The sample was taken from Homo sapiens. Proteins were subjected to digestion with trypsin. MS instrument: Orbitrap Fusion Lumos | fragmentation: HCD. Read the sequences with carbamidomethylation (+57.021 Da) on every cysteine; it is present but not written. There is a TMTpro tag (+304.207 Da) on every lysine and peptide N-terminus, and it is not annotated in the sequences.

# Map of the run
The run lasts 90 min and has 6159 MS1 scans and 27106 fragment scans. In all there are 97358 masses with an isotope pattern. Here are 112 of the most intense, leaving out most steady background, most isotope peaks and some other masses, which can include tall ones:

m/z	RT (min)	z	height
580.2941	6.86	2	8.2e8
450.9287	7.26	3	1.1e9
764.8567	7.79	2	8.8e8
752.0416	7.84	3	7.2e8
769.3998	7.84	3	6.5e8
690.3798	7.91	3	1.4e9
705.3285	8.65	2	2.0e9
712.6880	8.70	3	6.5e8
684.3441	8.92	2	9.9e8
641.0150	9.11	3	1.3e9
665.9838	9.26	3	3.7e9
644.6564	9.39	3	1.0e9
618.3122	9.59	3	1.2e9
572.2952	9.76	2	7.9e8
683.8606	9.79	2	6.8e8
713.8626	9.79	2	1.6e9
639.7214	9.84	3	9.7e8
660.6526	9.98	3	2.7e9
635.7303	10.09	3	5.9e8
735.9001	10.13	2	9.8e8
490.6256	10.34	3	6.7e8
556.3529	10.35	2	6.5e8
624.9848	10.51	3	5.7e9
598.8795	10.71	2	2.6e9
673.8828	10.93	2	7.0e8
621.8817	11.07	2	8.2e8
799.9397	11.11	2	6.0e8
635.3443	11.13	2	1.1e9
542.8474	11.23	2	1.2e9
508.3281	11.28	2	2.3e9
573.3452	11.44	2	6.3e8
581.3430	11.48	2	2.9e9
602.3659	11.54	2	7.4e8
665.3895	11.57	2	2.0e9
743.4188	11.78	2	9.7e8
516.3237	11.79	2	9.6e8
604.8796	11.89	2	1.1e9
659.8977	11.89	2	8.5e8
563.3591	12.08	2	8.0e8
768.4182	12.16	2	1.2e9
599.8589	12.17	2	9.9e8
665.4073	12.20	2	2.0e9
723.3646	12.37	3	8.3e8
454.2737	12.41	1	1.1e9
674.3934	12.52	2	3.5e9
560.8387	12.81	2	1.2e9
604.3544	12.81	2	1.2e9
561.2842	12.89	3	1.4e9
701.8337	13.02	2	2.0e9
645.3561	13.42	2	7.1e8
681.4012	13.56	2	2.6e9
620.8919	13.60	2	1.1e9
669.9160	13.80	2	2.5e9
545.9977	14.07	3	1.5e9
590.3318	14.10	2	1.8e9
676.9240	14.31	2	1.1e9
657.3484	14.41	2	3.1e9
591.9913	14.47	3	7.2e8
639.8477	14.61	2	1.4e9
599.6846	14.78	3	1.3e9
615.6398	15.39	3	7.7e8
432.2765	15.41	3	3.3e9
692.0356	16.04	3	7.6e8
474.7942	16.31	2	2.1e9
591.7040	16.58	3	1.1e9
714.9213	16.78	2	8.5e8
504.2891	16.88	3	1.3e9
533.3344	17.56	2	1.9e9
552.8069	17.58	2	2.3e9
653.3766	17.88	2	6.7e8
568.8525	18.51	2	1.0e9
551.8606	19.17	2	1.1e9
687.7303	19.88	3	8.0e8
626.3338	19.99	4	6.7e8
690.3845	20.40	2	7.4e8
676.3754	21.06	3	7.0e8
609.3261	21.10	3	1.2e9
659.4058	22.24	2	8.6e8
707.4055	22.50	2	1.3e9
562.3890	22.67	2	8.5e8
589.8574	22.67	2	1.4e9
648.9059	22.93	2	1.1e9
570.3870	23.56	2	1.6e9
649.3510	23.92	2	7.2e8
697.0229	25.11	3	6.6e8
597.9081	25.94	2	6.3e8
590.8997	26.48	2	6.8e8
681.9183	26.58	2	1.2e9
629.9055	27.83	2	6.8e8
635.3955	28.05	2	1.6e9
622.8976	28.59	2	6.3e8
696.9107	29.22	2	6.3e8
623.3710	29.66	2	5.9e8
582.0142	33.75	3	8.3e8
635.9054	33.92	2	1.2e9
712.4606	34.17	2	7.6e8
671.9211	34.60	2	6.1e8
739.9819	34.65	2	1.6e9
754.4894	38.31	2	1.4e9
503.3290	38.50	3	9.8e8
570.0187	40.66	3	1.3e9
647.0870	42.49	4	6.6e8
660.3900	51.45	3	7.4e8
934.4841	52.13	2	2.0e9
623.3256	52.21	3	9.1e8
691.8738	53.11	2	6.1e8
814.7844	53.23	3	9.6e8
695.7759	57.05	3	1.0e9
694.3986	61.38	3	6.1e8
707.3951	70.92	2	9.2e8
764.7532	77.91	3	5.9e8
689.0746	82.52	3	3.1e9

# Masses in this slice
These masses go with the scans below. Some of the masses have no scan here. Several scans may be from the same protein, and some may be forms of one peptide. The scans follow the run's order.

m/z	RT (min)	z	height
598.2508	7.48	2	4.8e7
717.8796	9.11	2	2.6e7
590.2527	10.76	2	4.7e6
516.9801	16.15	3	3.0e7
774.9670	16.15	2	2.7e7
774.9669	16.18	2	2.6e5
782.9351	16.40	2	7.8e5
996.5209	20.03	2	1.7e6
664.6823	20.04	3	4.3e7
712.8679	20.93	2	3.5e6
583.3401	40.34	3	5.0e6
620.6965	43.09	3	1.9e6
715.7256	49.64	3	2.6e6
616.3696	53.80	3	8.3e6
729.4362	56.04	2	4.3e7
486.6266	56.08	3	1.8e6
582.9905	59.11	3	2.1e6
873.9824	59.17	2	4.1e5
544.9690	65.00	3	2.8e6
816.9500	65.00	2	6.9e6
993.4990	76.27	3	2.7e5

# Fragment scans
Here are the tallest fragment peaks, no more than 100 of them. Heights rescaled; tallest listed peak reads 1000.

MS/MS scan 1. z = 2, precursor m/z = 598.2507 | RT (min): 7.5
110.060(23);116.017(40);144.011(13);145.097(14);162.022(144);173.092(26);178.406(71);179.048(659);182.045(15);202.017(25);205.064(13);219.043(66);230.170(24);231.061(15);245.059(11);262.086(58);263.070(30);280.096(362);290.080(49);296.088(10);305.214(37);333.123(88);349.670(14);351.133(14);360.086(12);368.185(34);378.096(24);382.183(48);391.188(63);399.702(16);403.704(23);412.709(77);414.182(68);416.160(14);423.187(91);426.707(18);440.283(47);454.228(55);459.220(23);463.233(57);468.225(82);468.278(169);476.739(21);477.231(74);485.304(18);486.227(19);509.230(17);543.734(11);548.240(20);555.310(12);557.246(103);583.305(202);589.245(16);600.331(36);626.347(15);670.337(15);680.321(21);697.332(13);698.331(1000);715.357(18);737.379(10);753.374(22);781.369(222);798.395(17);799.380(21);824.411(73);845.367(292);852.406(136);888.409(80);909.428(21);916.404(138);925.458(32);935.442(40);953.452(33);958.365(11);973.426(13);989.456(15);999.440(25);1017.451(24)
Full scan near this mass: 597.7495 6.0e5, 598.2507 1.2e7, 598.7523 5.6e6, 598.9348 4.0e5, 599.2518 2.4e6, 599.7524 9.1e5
Top candidate: YDDM(ox)ATC - 99%
Protein: 14-3-3 protein theta (YWHAQ, P27348)
Marked peaks: internal-AT-CO (145.097), internal-AT (173.092), y1 (179.048), internal-DD (231.061), y2-H2O (262.086), internal-DM(ox) (263.070), y2 (280.096), cleaved tag (305.214), y3-H2O (333.123), y3 (351.133), internal-DDM(ox) (378.096), a1 (440.283), b1 (468.278), a2 (555.310), b2 (583.305), precursor-H2O++ (589.245), a3 (670.337), b3-H2O (680.321), b3 (698.331), b4-CH4SO (781.369), b4 (845.367), b5-CH4SO (852.406), a5 (888.409), b5 (916.404), b6-CH4SO (953.452), a6 (989.456), b6-H2O (999.440), b6 (1017.451)

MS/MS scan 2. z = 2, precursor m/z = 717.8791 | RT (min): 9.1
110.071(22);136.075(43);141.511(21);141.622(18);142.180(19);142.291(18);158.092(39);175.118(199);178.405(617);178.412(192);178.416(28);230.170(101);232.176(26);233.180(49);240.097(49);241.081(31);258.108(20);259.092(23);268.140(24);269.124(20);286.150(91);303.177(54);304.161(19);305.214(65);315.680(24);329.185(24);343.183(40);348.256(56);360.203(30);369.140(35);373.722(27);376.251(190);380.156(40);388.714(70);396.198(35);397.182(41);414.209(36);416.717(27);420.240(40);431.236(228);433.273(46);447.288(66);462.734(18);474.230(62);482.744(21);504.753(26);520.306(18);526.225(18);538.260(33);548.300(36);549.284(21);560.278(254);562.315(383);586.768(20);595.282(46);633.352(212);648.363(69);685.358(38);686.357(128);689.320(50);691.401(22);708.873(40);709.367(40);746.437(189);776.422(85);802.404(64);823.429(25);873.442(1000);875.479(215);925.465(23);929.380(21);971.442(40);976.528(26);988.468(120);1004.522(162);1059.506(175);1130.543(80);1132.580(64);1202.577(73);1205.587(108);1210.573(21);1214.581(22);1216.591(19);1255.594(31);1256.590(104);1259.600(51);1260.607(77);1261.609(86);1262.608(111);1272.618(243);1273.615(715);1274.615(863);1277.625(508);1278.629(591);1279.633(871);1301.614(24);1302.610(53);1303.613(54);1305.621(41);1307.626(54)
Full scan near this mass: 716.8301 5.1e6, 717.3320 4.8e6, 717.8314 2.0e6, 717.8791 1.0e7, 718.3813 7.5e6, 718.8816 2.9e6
Top candidate: AADALEEQQR - 99%
Protein: Nuclear mitotic apparatus protein 1 (NUMA1, Q14980)
Marked peaks: y1-NH3 (158.092), y1 (175.118), internal-ADA (258.108), y2-NH3 (286.150), y2 (303.177), cleaved tag (305.214), a1 (348.256), b1 (376.251), y3-NH3 (414.209), y3 (431.236), b2 (447.288), y4 (560.278), b3 (562.315), b4 (633.352), y5 (689.320), precursor-H2O++ (708.873), precursor-NH3++ (709.367), b5 (746.437), y6 (802.404), y7 (873.442), b6 (875.479), y8-NH3 (971.442), a7 (976.528), y8 (988.468), b7 (1004.522), y9 (1059.506), b8 (1132.580)

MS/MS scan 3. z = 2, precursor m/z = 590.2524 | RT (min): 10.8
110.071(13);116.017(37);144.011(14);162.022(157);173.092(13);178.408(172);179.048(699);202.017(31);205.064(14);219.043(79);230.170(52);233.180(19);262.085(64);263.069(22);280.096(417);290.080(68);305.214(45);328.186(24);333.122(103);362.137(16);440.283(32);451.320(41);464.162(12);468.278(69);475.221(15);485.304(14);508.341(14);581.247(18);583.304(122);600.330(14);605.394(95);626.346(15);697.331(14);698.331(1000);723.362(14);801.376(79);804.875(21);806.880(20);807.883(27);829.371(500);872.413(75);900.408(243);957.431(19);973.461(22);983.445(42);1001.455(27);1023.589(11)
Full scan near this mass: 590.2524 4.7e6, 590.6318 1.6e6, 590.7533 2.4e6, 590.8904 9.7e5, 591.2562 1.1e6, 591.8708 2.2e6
Compared with scan 1, the neutral mass is about 16.00 Da lighter. The peaks in common include that scan's b1, b2, b3, y1 and y2. Moved by the same mass: that scan's b4 to 829.371, b5 to 900.408, b6 to 1001.455.
Top candidate: YDDMATC - 99%
Protein: 14-3-3 protein theta (YWHAQ, P27348)
Marked peaks: internal-AT (173.092), y1 (179.048), y2-H2O (262.085), y2 (280.096), cleaved tag (305.214), y3-H2O (333.122), a1 (440.283), y4-H2O (464.162), b1 (468.278), precursor-H2O++ (581.247), b2 (583.304), b3 (698.331), a4 (801.376), b4 (829.371), a5 (872.413), b5 (900.408), a6 (973.461), b6-H2O (983.445), b6 (1001.455)

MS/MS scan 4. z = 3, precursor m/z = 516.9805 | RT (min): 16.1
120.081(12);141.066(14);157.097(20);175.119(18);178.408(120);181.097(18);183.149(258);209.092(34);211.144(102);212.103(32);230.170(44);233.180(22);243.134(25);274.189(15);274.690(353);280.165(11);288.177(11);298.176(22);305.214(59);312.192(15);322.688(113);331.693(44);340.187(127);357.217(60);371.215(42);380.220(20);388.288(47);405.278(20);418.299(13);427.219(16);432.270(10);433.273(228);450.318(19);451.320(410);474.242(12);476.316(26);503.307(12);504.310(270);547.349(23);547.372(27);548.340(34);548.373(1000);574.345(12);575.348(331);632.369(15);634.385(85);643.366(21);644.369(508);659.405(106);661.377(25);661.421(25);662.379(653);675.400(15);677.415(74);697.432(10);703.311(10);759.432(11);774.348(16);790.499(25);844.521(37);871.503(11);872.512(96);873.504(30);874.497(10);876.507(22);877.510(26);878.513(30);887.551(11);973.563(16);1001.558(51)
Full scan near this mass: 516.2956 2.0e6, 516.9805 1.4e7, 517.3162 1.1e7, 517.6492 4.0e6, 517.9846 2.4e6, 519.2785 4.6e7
Top candidate: QAASPLEPK - 99%
Protein: Nuclear mitotic apparatus protein 1 (NUMA1, Q14980)
Marked peaks: internal-PL-CO (183.149), internal-PL (211.144), internal-LE (243.134), y2++ (274.690), internal-SPL-H2O (280.165), internal-SPL (298.176), cleaved tag (305.214), internal-PLE (340.187), a1 (405.278), internal-SPLE (427.219), b1 (433.273), y1 (451.320), a2 (476.316), b2 (504.310), a3 (547.349), y2 (548.373), b3 (575.348), a4 (634.385), b4-H2O (644.369), y3-H2O (659.405), b4 (662.379), y3 (677.415), b5 (759.432), y4 (790.499), a6 (844.521), b6 (872.512), y5 (887.551), a7 (973.563), b7 (1001.558)

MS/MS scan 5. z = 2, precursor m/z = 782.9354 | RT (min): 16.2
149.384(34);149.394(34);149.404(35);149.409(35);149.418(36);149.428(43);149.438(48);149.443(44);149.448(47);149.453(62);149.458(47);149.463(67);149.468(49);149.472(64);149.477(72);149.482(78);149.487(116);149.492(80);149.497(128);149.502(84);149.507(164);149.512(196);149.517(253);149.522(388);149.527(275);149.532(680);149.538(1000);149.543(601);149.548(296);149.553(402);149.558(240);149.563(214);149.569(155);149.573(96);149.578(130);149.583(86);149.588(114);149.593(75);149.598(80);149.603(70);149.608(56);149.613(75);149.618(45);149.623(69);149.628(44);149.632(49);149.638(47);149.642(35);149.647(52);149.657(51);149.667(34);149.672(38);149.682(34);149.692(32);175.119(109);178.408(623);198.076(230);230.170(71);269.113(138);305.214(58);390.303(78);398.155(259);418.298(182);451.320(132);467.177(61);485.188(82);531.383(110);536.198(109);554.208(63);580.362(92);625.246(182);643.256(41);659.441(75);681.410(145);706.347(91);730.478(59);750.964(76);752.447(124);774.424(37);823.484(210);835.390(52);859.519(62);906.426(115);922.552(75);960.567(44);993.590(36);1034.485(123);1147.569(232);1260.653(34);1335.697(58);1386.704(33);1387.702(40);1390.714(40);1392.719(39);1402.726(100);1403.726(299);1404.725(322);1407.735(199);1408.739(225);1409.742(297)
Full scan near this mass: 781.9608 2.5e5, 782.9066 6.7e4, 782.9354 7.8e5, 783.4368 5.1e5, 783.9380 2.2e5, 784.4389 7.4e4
Top candidate: LLQAETASNSAR - 90%
Protein: Nuclear mitotic apparatus protein 1 (NUMA1, Q14980)
Marked peaks: y1 (175.119), cleaved tag (305.214), a1 (390.303), b1 (418.298), b2 (531.383), b3 (659.441), y7 (706.347), b4 (730.478), precursor-NH3++ (774.424), y8 (835.390), b5 (859.519), y9 (906.426), b6 (960.567), y10 (1034.485), y11 (1147.569)

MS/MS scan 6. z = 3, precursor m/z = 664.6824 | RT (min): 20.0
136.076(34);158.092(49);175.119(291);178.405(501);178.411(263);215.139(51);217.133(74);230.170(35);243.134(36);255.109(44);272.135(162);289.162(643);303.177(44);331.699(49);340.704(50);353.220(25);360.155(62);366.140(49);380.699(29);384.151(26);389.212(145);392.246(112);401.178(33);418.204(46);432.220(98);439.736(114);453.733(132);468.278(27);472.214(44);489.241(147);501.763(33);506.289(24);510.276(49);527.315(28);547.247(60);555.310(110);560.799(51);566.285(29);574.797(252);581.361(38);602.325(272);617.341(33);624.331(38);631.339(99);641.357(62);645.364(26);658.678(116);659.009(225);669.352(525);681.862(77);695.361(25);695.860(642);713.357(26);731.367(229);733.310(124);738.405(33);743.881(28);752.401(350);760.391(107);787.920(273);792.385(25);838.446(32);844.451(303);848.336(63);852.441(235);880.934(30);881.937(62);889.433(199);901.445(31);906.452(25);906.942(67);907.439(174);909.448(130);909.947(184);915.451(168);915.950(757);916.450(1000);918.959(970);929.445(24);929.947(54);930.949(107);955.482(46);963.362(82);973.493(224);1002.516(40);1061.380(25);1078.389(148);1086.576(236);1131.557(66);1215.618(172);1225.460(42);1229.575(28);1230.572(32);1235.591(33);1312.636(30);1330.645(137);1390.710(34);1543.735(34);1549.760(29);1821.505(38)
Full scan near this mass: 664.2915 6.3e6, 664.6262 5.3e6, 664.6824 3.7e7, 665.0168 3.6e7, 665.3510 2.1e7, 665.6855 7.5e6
Top candidate: SNRDELELELAENR - 99%
Protein: Nuclear mitotic apparatus protein 1 (NUMA1, Q14980)
Marked peaks: y1-NH3 (158.092), y1 (175.119), internal-EL-CO (215.139), internal-EL (243.134), y2-NH3 (272.135), y2 (289.162), b3++ (331.699), b4-NH3++ (380.699), b4++ (389.212), b1 (392.246), y3-NH3 (401.178), y3 (418.204), b5++ (453.733), y4-NH3 (472.214), y4 (489.241), b6-NH3++ (501.763), b2 (506.289), b6++ (510.276), b7-NH3++ (566.285), b7++ (574.797), y5 (602.325), b8++ (631.339), b3-NH3 (645.364), precursor-H2O+++ (658.678), precursor-NH3+++ (659.009), b9++ (695.860), y6-H2O (713.357), y6 (731.367), y12++ (743.881), b10++ (752.401), b4-NH3 (760.391), b11++ (787.920), y13-NH3++ (792.385), y7 (844.451), b12++ (852.441), b5-NH3 (889.433), b5 (906.452), y8-H2O (955.482), y8 (973.493), b6-NH3 (1002.516), y9 (1086.576), b7-NH3 (1131.557), y10 (1215.618), y11-H2O (1312.636), y11 (1330.645), b9 (1390.710)

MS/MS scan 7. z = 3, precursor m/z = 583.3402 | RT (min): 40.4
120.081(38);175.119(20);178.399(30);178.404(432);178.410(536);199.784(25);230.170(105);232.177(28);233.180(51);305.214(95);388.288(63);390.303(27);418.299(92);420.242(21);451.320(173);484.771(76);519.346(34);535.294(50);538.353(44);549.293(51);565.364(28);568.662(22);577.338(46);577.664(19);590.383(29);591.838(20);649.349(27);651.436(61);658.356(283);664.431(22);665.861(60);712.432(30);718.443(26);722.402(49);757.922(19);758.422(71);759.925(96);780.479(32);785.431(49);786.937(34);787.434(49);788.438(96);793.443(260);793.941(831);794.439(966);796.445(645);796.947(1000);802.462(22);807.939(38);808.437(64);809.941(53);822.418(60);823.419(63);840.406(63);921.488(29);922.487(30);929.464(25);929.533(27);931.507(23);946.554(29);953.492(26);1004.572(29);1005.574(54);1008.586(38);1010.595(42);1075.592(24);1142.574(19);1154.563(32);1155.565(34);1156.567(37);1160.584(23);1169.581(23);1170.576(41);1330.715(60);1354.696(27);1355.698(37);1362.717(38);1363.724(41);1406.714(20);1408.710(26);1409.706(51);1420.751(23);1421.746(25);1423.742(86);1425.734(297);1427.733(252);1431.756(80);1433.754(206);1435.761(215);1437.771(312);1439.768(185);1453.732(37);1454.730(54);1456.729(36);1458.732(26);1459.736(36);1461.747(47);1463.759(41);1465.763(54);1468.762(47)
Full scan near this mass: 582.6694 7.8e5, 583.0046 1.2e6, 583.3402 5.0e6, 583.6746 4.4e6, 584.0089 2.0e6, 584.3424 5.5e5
Top candidate: LTAQVEELSK and a sodium ion in place of a proton (+21.982 Da), position not fixed by the fragments - 40%
Protein: a variant or close relative of Nuclear mitotic apparatus protein 1 (NUMA1, Q14980), if the peptide is right
Marked peaks: cleaved tag (305.214), a1 (390.303), b1 (418.299), y1 (451.320), b2 (519.346), y2 (538.353), precursor-H2O+++ (577.338), precursor-NH3+++ (577.664), b3 (590.383), y3 (651.436), y9++ (665.861), b4 (718.443), y4-NH3 (785.431), y4 (802.462), b6-NH3 (929.533), y5 (931.507), b6 (946.554), y9 (1330.715)

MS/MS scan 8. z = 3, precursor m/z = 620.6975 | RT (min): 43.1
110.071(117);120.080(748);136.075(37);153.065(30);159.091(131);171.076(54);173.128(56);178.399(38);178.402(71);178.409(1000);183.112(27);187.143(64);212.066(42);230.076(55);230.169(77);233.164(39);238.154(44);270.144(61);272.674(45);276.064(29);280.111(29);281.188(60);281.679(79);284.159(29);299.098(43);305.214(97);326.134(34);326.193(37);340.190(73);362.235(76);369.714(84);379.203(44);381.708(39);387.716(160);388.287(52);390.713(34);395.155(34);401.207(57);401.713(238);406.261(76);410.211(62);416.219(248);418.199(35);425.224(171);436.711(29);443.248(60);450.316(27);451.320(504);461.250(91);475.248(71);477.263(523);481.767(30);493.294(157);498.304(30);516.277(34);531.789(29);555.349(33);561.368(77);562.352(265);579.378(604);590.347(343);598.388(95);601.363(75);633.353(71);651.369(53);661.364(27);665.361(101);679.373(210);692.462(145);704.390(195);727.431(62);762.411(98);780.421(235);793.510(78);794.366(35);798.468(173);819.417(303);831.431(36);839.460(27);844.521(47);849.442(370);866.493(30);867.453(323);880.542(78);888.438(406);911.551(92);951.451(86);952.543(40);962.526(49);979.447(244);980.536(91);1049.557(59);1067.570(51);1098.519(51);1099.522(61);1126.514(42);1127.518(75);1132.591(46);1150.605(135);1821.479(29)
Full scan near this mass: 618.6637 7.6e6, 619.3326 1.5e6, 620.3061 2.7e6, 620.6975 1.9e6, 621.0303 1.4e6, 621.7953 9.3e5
Top candidate: TSWTSLSTIQK - 99%
Protein: Tudor and KH domain-containing protein (TDRKH, Q9Y2W6)
Marked peaks: imm W (159.091), y2-NH3++ (281.679), cleaved tag (305.214), b1 (406.261), y1 (451.320), b2 (493.294), y2-H2O (561.368), y2-NH3 (562.352), y2 (579.378), b3-H2O (661.364), b3 (679.373), y3 (692.462), b4-H2O (762.411), b4 (780.421), y4 (793.510), a5 (839.460), b5-H2O (849.442), b5 (867.453), y5 (880.542), a6 (952.543), b6-H2O (962.526), b6 (980.536), b7-H2O (1049.557), b7 (1067.570), b8-H2O (1150.605)
Probable second peptide in the scan: M(ox)VNHFIAEFK, charge 3, m/z 620.68; its peaks: y2 (598.388), b3 (665.361), y3 (727.431), y4 (798.468), y5 (911.551)

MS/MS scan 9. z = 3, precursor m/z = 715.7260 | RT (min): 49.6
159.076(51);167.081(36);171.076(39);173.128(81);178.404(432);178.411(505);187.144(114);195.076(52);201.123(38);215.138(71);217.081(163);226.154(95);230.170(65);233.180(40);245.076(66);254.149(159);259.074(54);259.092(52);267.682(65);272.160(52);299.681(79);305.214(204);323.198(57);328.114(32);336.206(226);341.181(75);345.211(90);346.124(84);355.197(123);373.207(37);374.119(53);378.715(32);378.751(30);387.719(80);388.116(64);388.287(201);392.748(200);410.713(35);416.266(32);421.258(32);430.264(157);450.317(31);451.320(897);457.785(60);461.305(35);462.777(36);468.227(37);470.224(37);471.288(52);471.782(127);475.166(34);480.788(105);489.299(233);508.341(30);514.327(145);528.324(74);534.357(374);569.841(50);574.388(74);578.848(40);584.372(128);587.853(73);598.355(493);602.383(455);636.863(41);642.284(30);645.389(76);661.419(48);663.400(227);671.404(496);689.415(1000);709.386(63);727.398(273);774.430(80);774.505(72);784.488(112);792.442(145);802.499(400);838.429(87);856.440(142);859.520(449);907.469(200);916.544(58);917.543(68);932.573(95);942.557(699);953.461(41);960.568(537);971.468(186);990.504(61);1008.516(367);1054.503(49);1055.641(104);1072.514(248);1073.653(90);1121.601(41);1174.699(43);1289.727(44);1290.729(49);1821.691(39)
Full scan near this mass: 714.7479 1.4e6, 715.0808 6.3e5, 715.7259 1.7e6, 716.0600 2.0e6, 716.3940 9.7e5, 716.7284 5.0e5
Top candidate: PSLSLGTITDEEM(ox)K - 99%
Protein: Nuclear mitotic apparatus protein 1 (NUMA1, Q14980)
Marked peaks: internal-GT (159.076), internal-SL-CO (173.128), internal-TI-CO (187.144), internal-SL (201.123), internal-TI (215.138), internal-TD (217.081), internal-DE (245.076), internal-LGT-H2O (254.149), internal-EE (259.092), y2-CH4SO++ (267.682), internal-LGT (272.160), y2++ (299.681), cleaved tag (305.214), internal-TDE-H2O (328.114), internal-TDE (346.124), y3-H2O++ (355.197), internal-GTIT (373.207), internal-DEE (374.119), y1 (451.320), a2 (461.305), b2-H2O (471.288), internal-TDEE (475.166), b2 (489.299), y2-CH4SO (534.357), a3 (574.388), b3-H2O (584.372), y2 (598.355), b3 (602.383), a4 (661.419), y3-CH4SO (663.400), b4-H2O (671.404), b4 (689.415), y3-H2O (709.386), y3 (727.398), a5 (774.505), b5-H2O (784.488), y4-CH4SO (792.442), b5 (802.499), y4-H2O (838.429), y4 (856.440), b6 (859.520), y5-CH4SO (907.469), a7 (932.573), b7-H2O (942.557), y5-H2O (953.461), b7 (960.568), y5 (971.468), y6-CH4SO (1008.516), y6-H2O (1054.503), b8-H2O (1055.641), y6 (1072.514), b8 (1073.653), y7-CH4SO (1121.601), b9 (1174.699), b10 (1289.727), b10 M+1 (1290.729)

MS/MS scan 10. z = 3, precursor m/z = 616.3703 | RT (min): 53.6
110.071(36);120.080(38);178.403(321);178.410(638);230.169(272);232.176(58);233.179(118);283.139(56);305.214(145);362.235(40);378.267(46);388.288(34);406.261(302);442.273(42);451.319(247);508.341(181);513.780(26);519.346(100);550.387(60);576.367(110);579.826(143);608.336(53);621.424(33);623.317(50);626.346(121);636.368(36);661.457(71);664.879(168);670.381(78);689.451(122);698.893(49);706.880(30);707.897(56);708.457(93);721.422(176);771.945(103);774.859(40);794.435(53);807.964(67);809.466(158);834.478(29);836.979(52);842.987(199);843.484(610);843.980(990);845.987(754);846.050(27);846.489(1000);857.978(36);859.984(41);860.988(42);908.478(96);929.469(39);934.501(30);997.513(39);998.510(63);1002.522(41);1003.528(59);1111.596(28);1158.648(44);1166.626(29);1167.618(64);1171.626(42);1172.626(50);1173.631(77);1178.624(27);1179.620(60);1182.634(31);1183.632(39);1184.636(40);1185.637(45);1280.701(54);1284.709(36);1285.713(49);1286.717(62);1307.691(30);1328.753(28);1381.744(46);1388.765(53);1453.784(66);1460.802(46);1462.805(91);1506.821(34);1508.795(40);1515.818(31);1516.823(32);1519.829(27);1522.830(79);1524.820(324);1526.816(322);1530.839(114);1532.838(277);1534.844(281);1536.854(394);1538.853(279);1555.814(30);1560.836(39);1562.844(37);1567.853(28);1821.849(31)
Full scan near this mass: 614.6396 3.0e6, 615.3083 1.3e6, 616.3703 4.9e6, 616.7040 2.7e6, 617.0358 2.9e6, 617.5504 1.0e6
Top candidate: no peptide assigned

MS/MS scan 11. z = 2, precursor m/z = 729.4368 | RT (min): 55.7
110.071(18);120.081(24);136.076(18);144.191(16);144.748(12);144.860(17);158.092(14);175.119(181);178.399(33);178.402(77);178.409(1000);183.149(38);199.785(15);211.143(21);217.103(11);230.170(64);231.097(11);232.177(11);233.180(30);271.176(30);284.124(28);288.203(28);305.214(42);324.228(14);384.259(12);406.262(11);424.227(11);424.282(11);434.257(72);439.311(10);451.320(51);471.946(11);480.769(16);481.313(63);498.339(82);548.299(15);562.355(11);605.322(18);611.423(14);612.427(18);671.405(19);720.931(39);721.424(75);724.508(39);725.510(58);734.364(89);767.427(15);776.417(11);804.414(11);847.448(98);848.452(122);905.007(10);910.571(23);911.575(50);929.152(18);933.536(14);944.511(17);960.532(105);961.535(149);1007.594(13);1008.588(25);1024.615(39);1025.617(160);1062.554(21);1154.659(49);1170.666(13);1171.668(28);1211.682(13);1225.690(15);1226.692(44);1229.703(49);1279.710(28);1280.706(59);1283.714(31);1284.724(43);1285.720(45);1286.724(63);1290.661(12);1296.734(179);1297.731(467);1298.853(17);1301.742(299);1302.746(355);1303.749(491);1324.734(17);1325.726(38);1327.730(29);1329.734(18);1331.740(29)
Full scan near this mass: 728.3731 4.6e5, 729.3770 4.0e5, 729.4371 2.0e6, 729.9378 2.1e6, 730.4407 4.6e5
Top candidate: ENGELLPILR - 99%
Protein: Glutaredoxin-3 (GLRX3, O76003)
Marked peaks: y1-NH3 (158.092), y1 (175.119), y2-NH3 (271.176), y2 (288.203), cleaved tag (305.214), y3-NH3 (384.259), a1 (406.262), b1 (434.257), y4-NH3 (481.313), y4 (498.339), b2 (548.299), b3 (605.322), y5 (611.423), y6 (724.508), b4 (734.364), b5 (847.448), y8 (910.571), b6 (960.532), y9-NH3 (1007.594), y9 (1024.615), b8 (1170.666)

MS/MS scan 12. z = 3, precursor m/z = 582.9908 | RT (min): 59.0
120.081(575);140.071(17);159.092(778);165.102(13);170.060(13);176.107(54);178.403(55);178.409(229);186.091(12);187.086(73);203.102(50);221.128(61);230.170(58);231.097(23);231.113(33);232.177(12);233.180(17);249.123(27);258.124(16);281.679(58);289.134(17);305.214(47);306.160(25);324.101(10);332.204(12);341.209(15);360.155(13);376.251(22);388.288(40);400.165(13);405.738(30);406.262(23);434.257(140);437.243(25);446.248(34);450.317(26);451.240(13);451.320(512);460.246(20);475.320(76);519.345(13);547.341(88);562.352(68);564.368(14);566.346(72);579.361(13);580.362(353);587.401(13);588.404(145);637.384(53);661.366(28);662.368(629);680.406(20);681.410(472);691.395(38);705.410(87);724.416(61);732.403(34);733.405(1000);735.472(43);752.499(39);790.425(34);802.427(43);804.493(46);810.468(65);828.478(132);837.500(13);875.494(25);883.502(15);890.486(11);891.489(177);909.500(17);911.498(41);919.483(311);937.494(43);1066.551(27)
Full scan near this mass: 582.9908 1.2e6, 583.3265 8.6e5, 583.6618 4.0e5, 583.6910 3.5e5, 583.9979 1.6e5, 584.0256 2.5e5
Top candidate: EIDAWFTEK - 99%
Protein: Zinc fingers and homeoboxes protein 1 (ZHX1, Q9UKY1)
Marked peaks: imm F (120.081), imm W (159.092), internal-TE-CO (203.102), internal-FT-CO (221.128), internal-TE (231.097), internal-FT-H2O (231.113), internal-FT (249.123), internal-AW (258.124), y2-H2O++ (281.679), cleaved tag (305.214), y3-H2O++ (332.204), y3++ (341.209), y4-H2O++ (405.738), a1 (406.262), b1 (434.257), y1 (451.320), a2 (519.345), b2 (547.341), y2-H2O (562.352), y2 (580.362), b3 (662.368), y3 (681.410), a4 (705.410), b4 (733.405), y4-H2O (810.468), y4 (828.478), a5 (891.489), b5 (919.483), b6 (1066.551)

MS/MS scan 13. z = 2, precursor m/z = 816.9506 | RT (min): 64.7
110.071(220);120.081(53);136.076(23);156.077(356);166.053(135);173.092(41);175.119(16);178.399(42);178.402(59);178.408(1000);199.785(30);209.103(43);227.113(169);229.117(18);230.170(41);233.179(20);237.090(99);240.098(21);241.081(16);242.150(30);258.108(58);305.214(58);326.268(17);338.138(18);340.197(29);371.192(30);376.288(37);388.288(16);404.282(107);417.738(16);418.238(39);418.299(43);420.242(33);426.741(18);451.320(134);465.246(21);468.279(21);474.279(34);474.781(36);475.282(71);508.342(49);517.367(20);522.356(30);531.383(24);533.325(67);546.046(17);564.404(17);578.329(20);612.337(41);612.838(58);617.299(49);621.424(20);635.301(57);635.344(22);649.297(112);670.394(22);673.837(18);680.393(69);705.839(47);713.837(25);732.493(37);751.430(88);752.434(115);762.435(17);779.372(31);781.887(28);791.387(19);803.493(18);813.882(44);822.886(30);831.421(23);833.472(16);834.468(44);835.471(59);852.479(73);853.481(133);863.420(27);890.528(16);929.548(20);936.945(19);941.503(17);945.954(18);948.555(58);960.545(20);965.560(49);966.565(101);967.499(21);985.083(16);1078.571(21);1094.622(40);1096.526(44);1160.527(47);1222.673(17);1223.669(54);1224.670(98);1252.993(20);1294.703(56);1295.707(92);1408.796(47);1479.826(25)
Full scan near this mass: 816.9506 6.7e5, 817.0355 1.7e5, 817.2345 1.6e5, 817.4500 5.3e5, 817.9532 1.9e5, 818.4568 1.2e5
Top candidate: VEFATLQEALAH - 99%
Protein: Nuclear mitotic apparatus protein 1 (NUMA1, Q14980)
Marked peaks: imm H (110.071), imm F (120.081), y1 (156.077), y2-H2O (209.103), y2 (227.113), cleaved tag (305.214), y3 (340.197), internal-LQE (371.192), a1 (376.288), b1 (404.282), b2 (533.325), b3 (680.393), b4 (751.430), b5-H2O (834.468), b5 (852.479), b6 (965.560), b8 (1222.673)

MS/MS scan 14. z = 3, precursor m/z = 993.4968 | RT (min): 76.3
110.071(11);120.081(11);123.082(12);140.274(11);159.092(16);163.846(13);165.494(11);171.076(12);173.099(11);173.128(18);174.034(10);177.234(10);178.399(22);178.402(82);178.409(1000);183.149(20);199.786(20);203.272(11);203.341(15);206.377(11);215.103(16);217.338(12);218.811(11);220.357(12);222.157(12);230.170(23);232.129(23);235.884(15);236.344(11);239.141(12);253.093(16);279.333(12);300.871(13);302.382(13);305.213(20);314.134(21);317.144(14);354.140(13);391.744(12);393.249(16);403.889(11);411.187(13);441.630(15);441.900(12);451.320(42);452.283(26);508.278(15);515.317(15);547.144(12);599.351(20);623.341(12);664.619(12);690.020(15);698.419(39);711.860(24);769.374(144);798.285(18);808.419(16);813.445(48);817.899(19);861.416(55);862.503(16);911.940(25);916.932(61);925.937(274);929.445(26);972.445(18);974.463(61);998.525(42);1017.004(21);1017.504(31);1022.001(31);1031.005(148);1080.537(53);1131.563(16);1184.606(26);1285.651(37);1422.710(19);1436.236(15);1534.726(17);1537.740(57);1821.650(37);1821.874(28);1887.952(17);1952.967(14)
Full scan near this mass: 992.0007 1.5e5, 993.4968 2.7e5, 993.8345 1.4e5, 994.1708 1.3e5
Top candidate: FFVDGQWTHDPSEPIVTSQLGTVN - 99%
Protein: 5'-AMP-activated protein kinase subunit beta-1 (PRKAB1, Q9Y478)
Marked peaks: imm H (110.071), imm F (120.081), imm W (159.092), y2-NH3 (215.103), y2 (232.129), cleaved tag (305.213), internal-PSE (314.134), internal-TSQ (317.144), internal-THD (354.140), internal-PSEP (411.187), b1 (452.283), b2 (599.351), internal-PSEPIV (623.341), b3 (698.419), b9++ (711.860), b10++ (769.374), b4 (813.445), b11++ (817.899), b12++ (861.416), b13-H2O++ (916.932), b13++ (925.937), b14++ (974.463), b6 (998.525), b15-H2O++ (1022.001), b15++ (1031.005), b16++ (1080.537), b7 (1184.606), b8 (1285.651), b9 (1422.710), b10 (1537.740)

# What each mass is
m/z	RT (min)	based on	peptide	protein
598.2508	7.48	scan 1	YDDM(ox)ATC	YWHAQ
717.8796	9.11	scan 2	AADALEEQQR	NUMA1
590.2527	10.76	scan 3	YDDMATC	YWHAQ
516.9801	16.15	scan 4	QAASPLEPK	NUMA1
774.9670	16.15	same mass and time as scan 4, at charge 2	QAASPLEPK	NUMA1
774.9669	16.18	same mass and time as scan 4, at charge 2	QAASPLEPK	NUMA1
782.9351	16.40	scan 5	LLQAETASNSAR	NUMA1
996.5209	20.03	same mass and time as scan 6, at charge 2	SNRDELELELAENR	NUMA1
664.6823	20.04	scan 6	SNRDELELELAENR	NUMA1
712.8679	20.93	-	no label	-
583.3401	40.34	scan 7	LTAQVEELSK, carrying a sodium ion in place of a proton (+21.982 Da) at an undetermined site (only a guess)	a variant or close relative of NUMA1, if the peptide is right
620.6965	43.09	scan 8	TSWTSLSTIQK	TDRKH
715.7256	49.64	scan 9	PSLSLGTITDEEM(ox)K	NUMA1
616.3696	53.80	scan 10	no label	-
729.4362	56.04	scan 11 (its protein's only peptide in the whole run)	ENGELLPILR	GLRX3 (rests on one peptide)
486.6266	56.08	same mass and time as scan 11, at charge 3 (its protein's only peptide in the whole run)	ENGELLPILR	GLRX3 (rests on one peptide)
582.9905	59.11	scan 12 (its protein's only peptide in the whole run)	EIDAWFTEK	ZHX1 (rests on one peptide)
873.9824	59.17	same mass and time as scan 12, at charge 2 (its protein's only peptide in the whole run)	EIDAWFTEK	ZHX1 (rests on one peptide)
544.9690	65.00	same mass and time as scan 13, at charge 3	VEFATLQEALAH	NUMA1
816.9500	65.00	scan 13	VEFATLQEALAH	NUMA1
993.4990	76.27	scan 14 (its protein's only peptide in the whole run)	FFVDGQWTHDPSEPIVTSQLGTVN	PRKAB1 (rests on one peptide)

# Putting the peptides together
- Scans 2, 4, 5, 6, 9 and 13: 6 peptides of Nuclear mitotic apparatus protein 1 (NUMA1, Q14980). These scans cover residues 228-241, 268-276, 725-734, 1043-1054, 1271-1282 and 1944-1957 of its 2115 residues. Scan 7 may belong here too.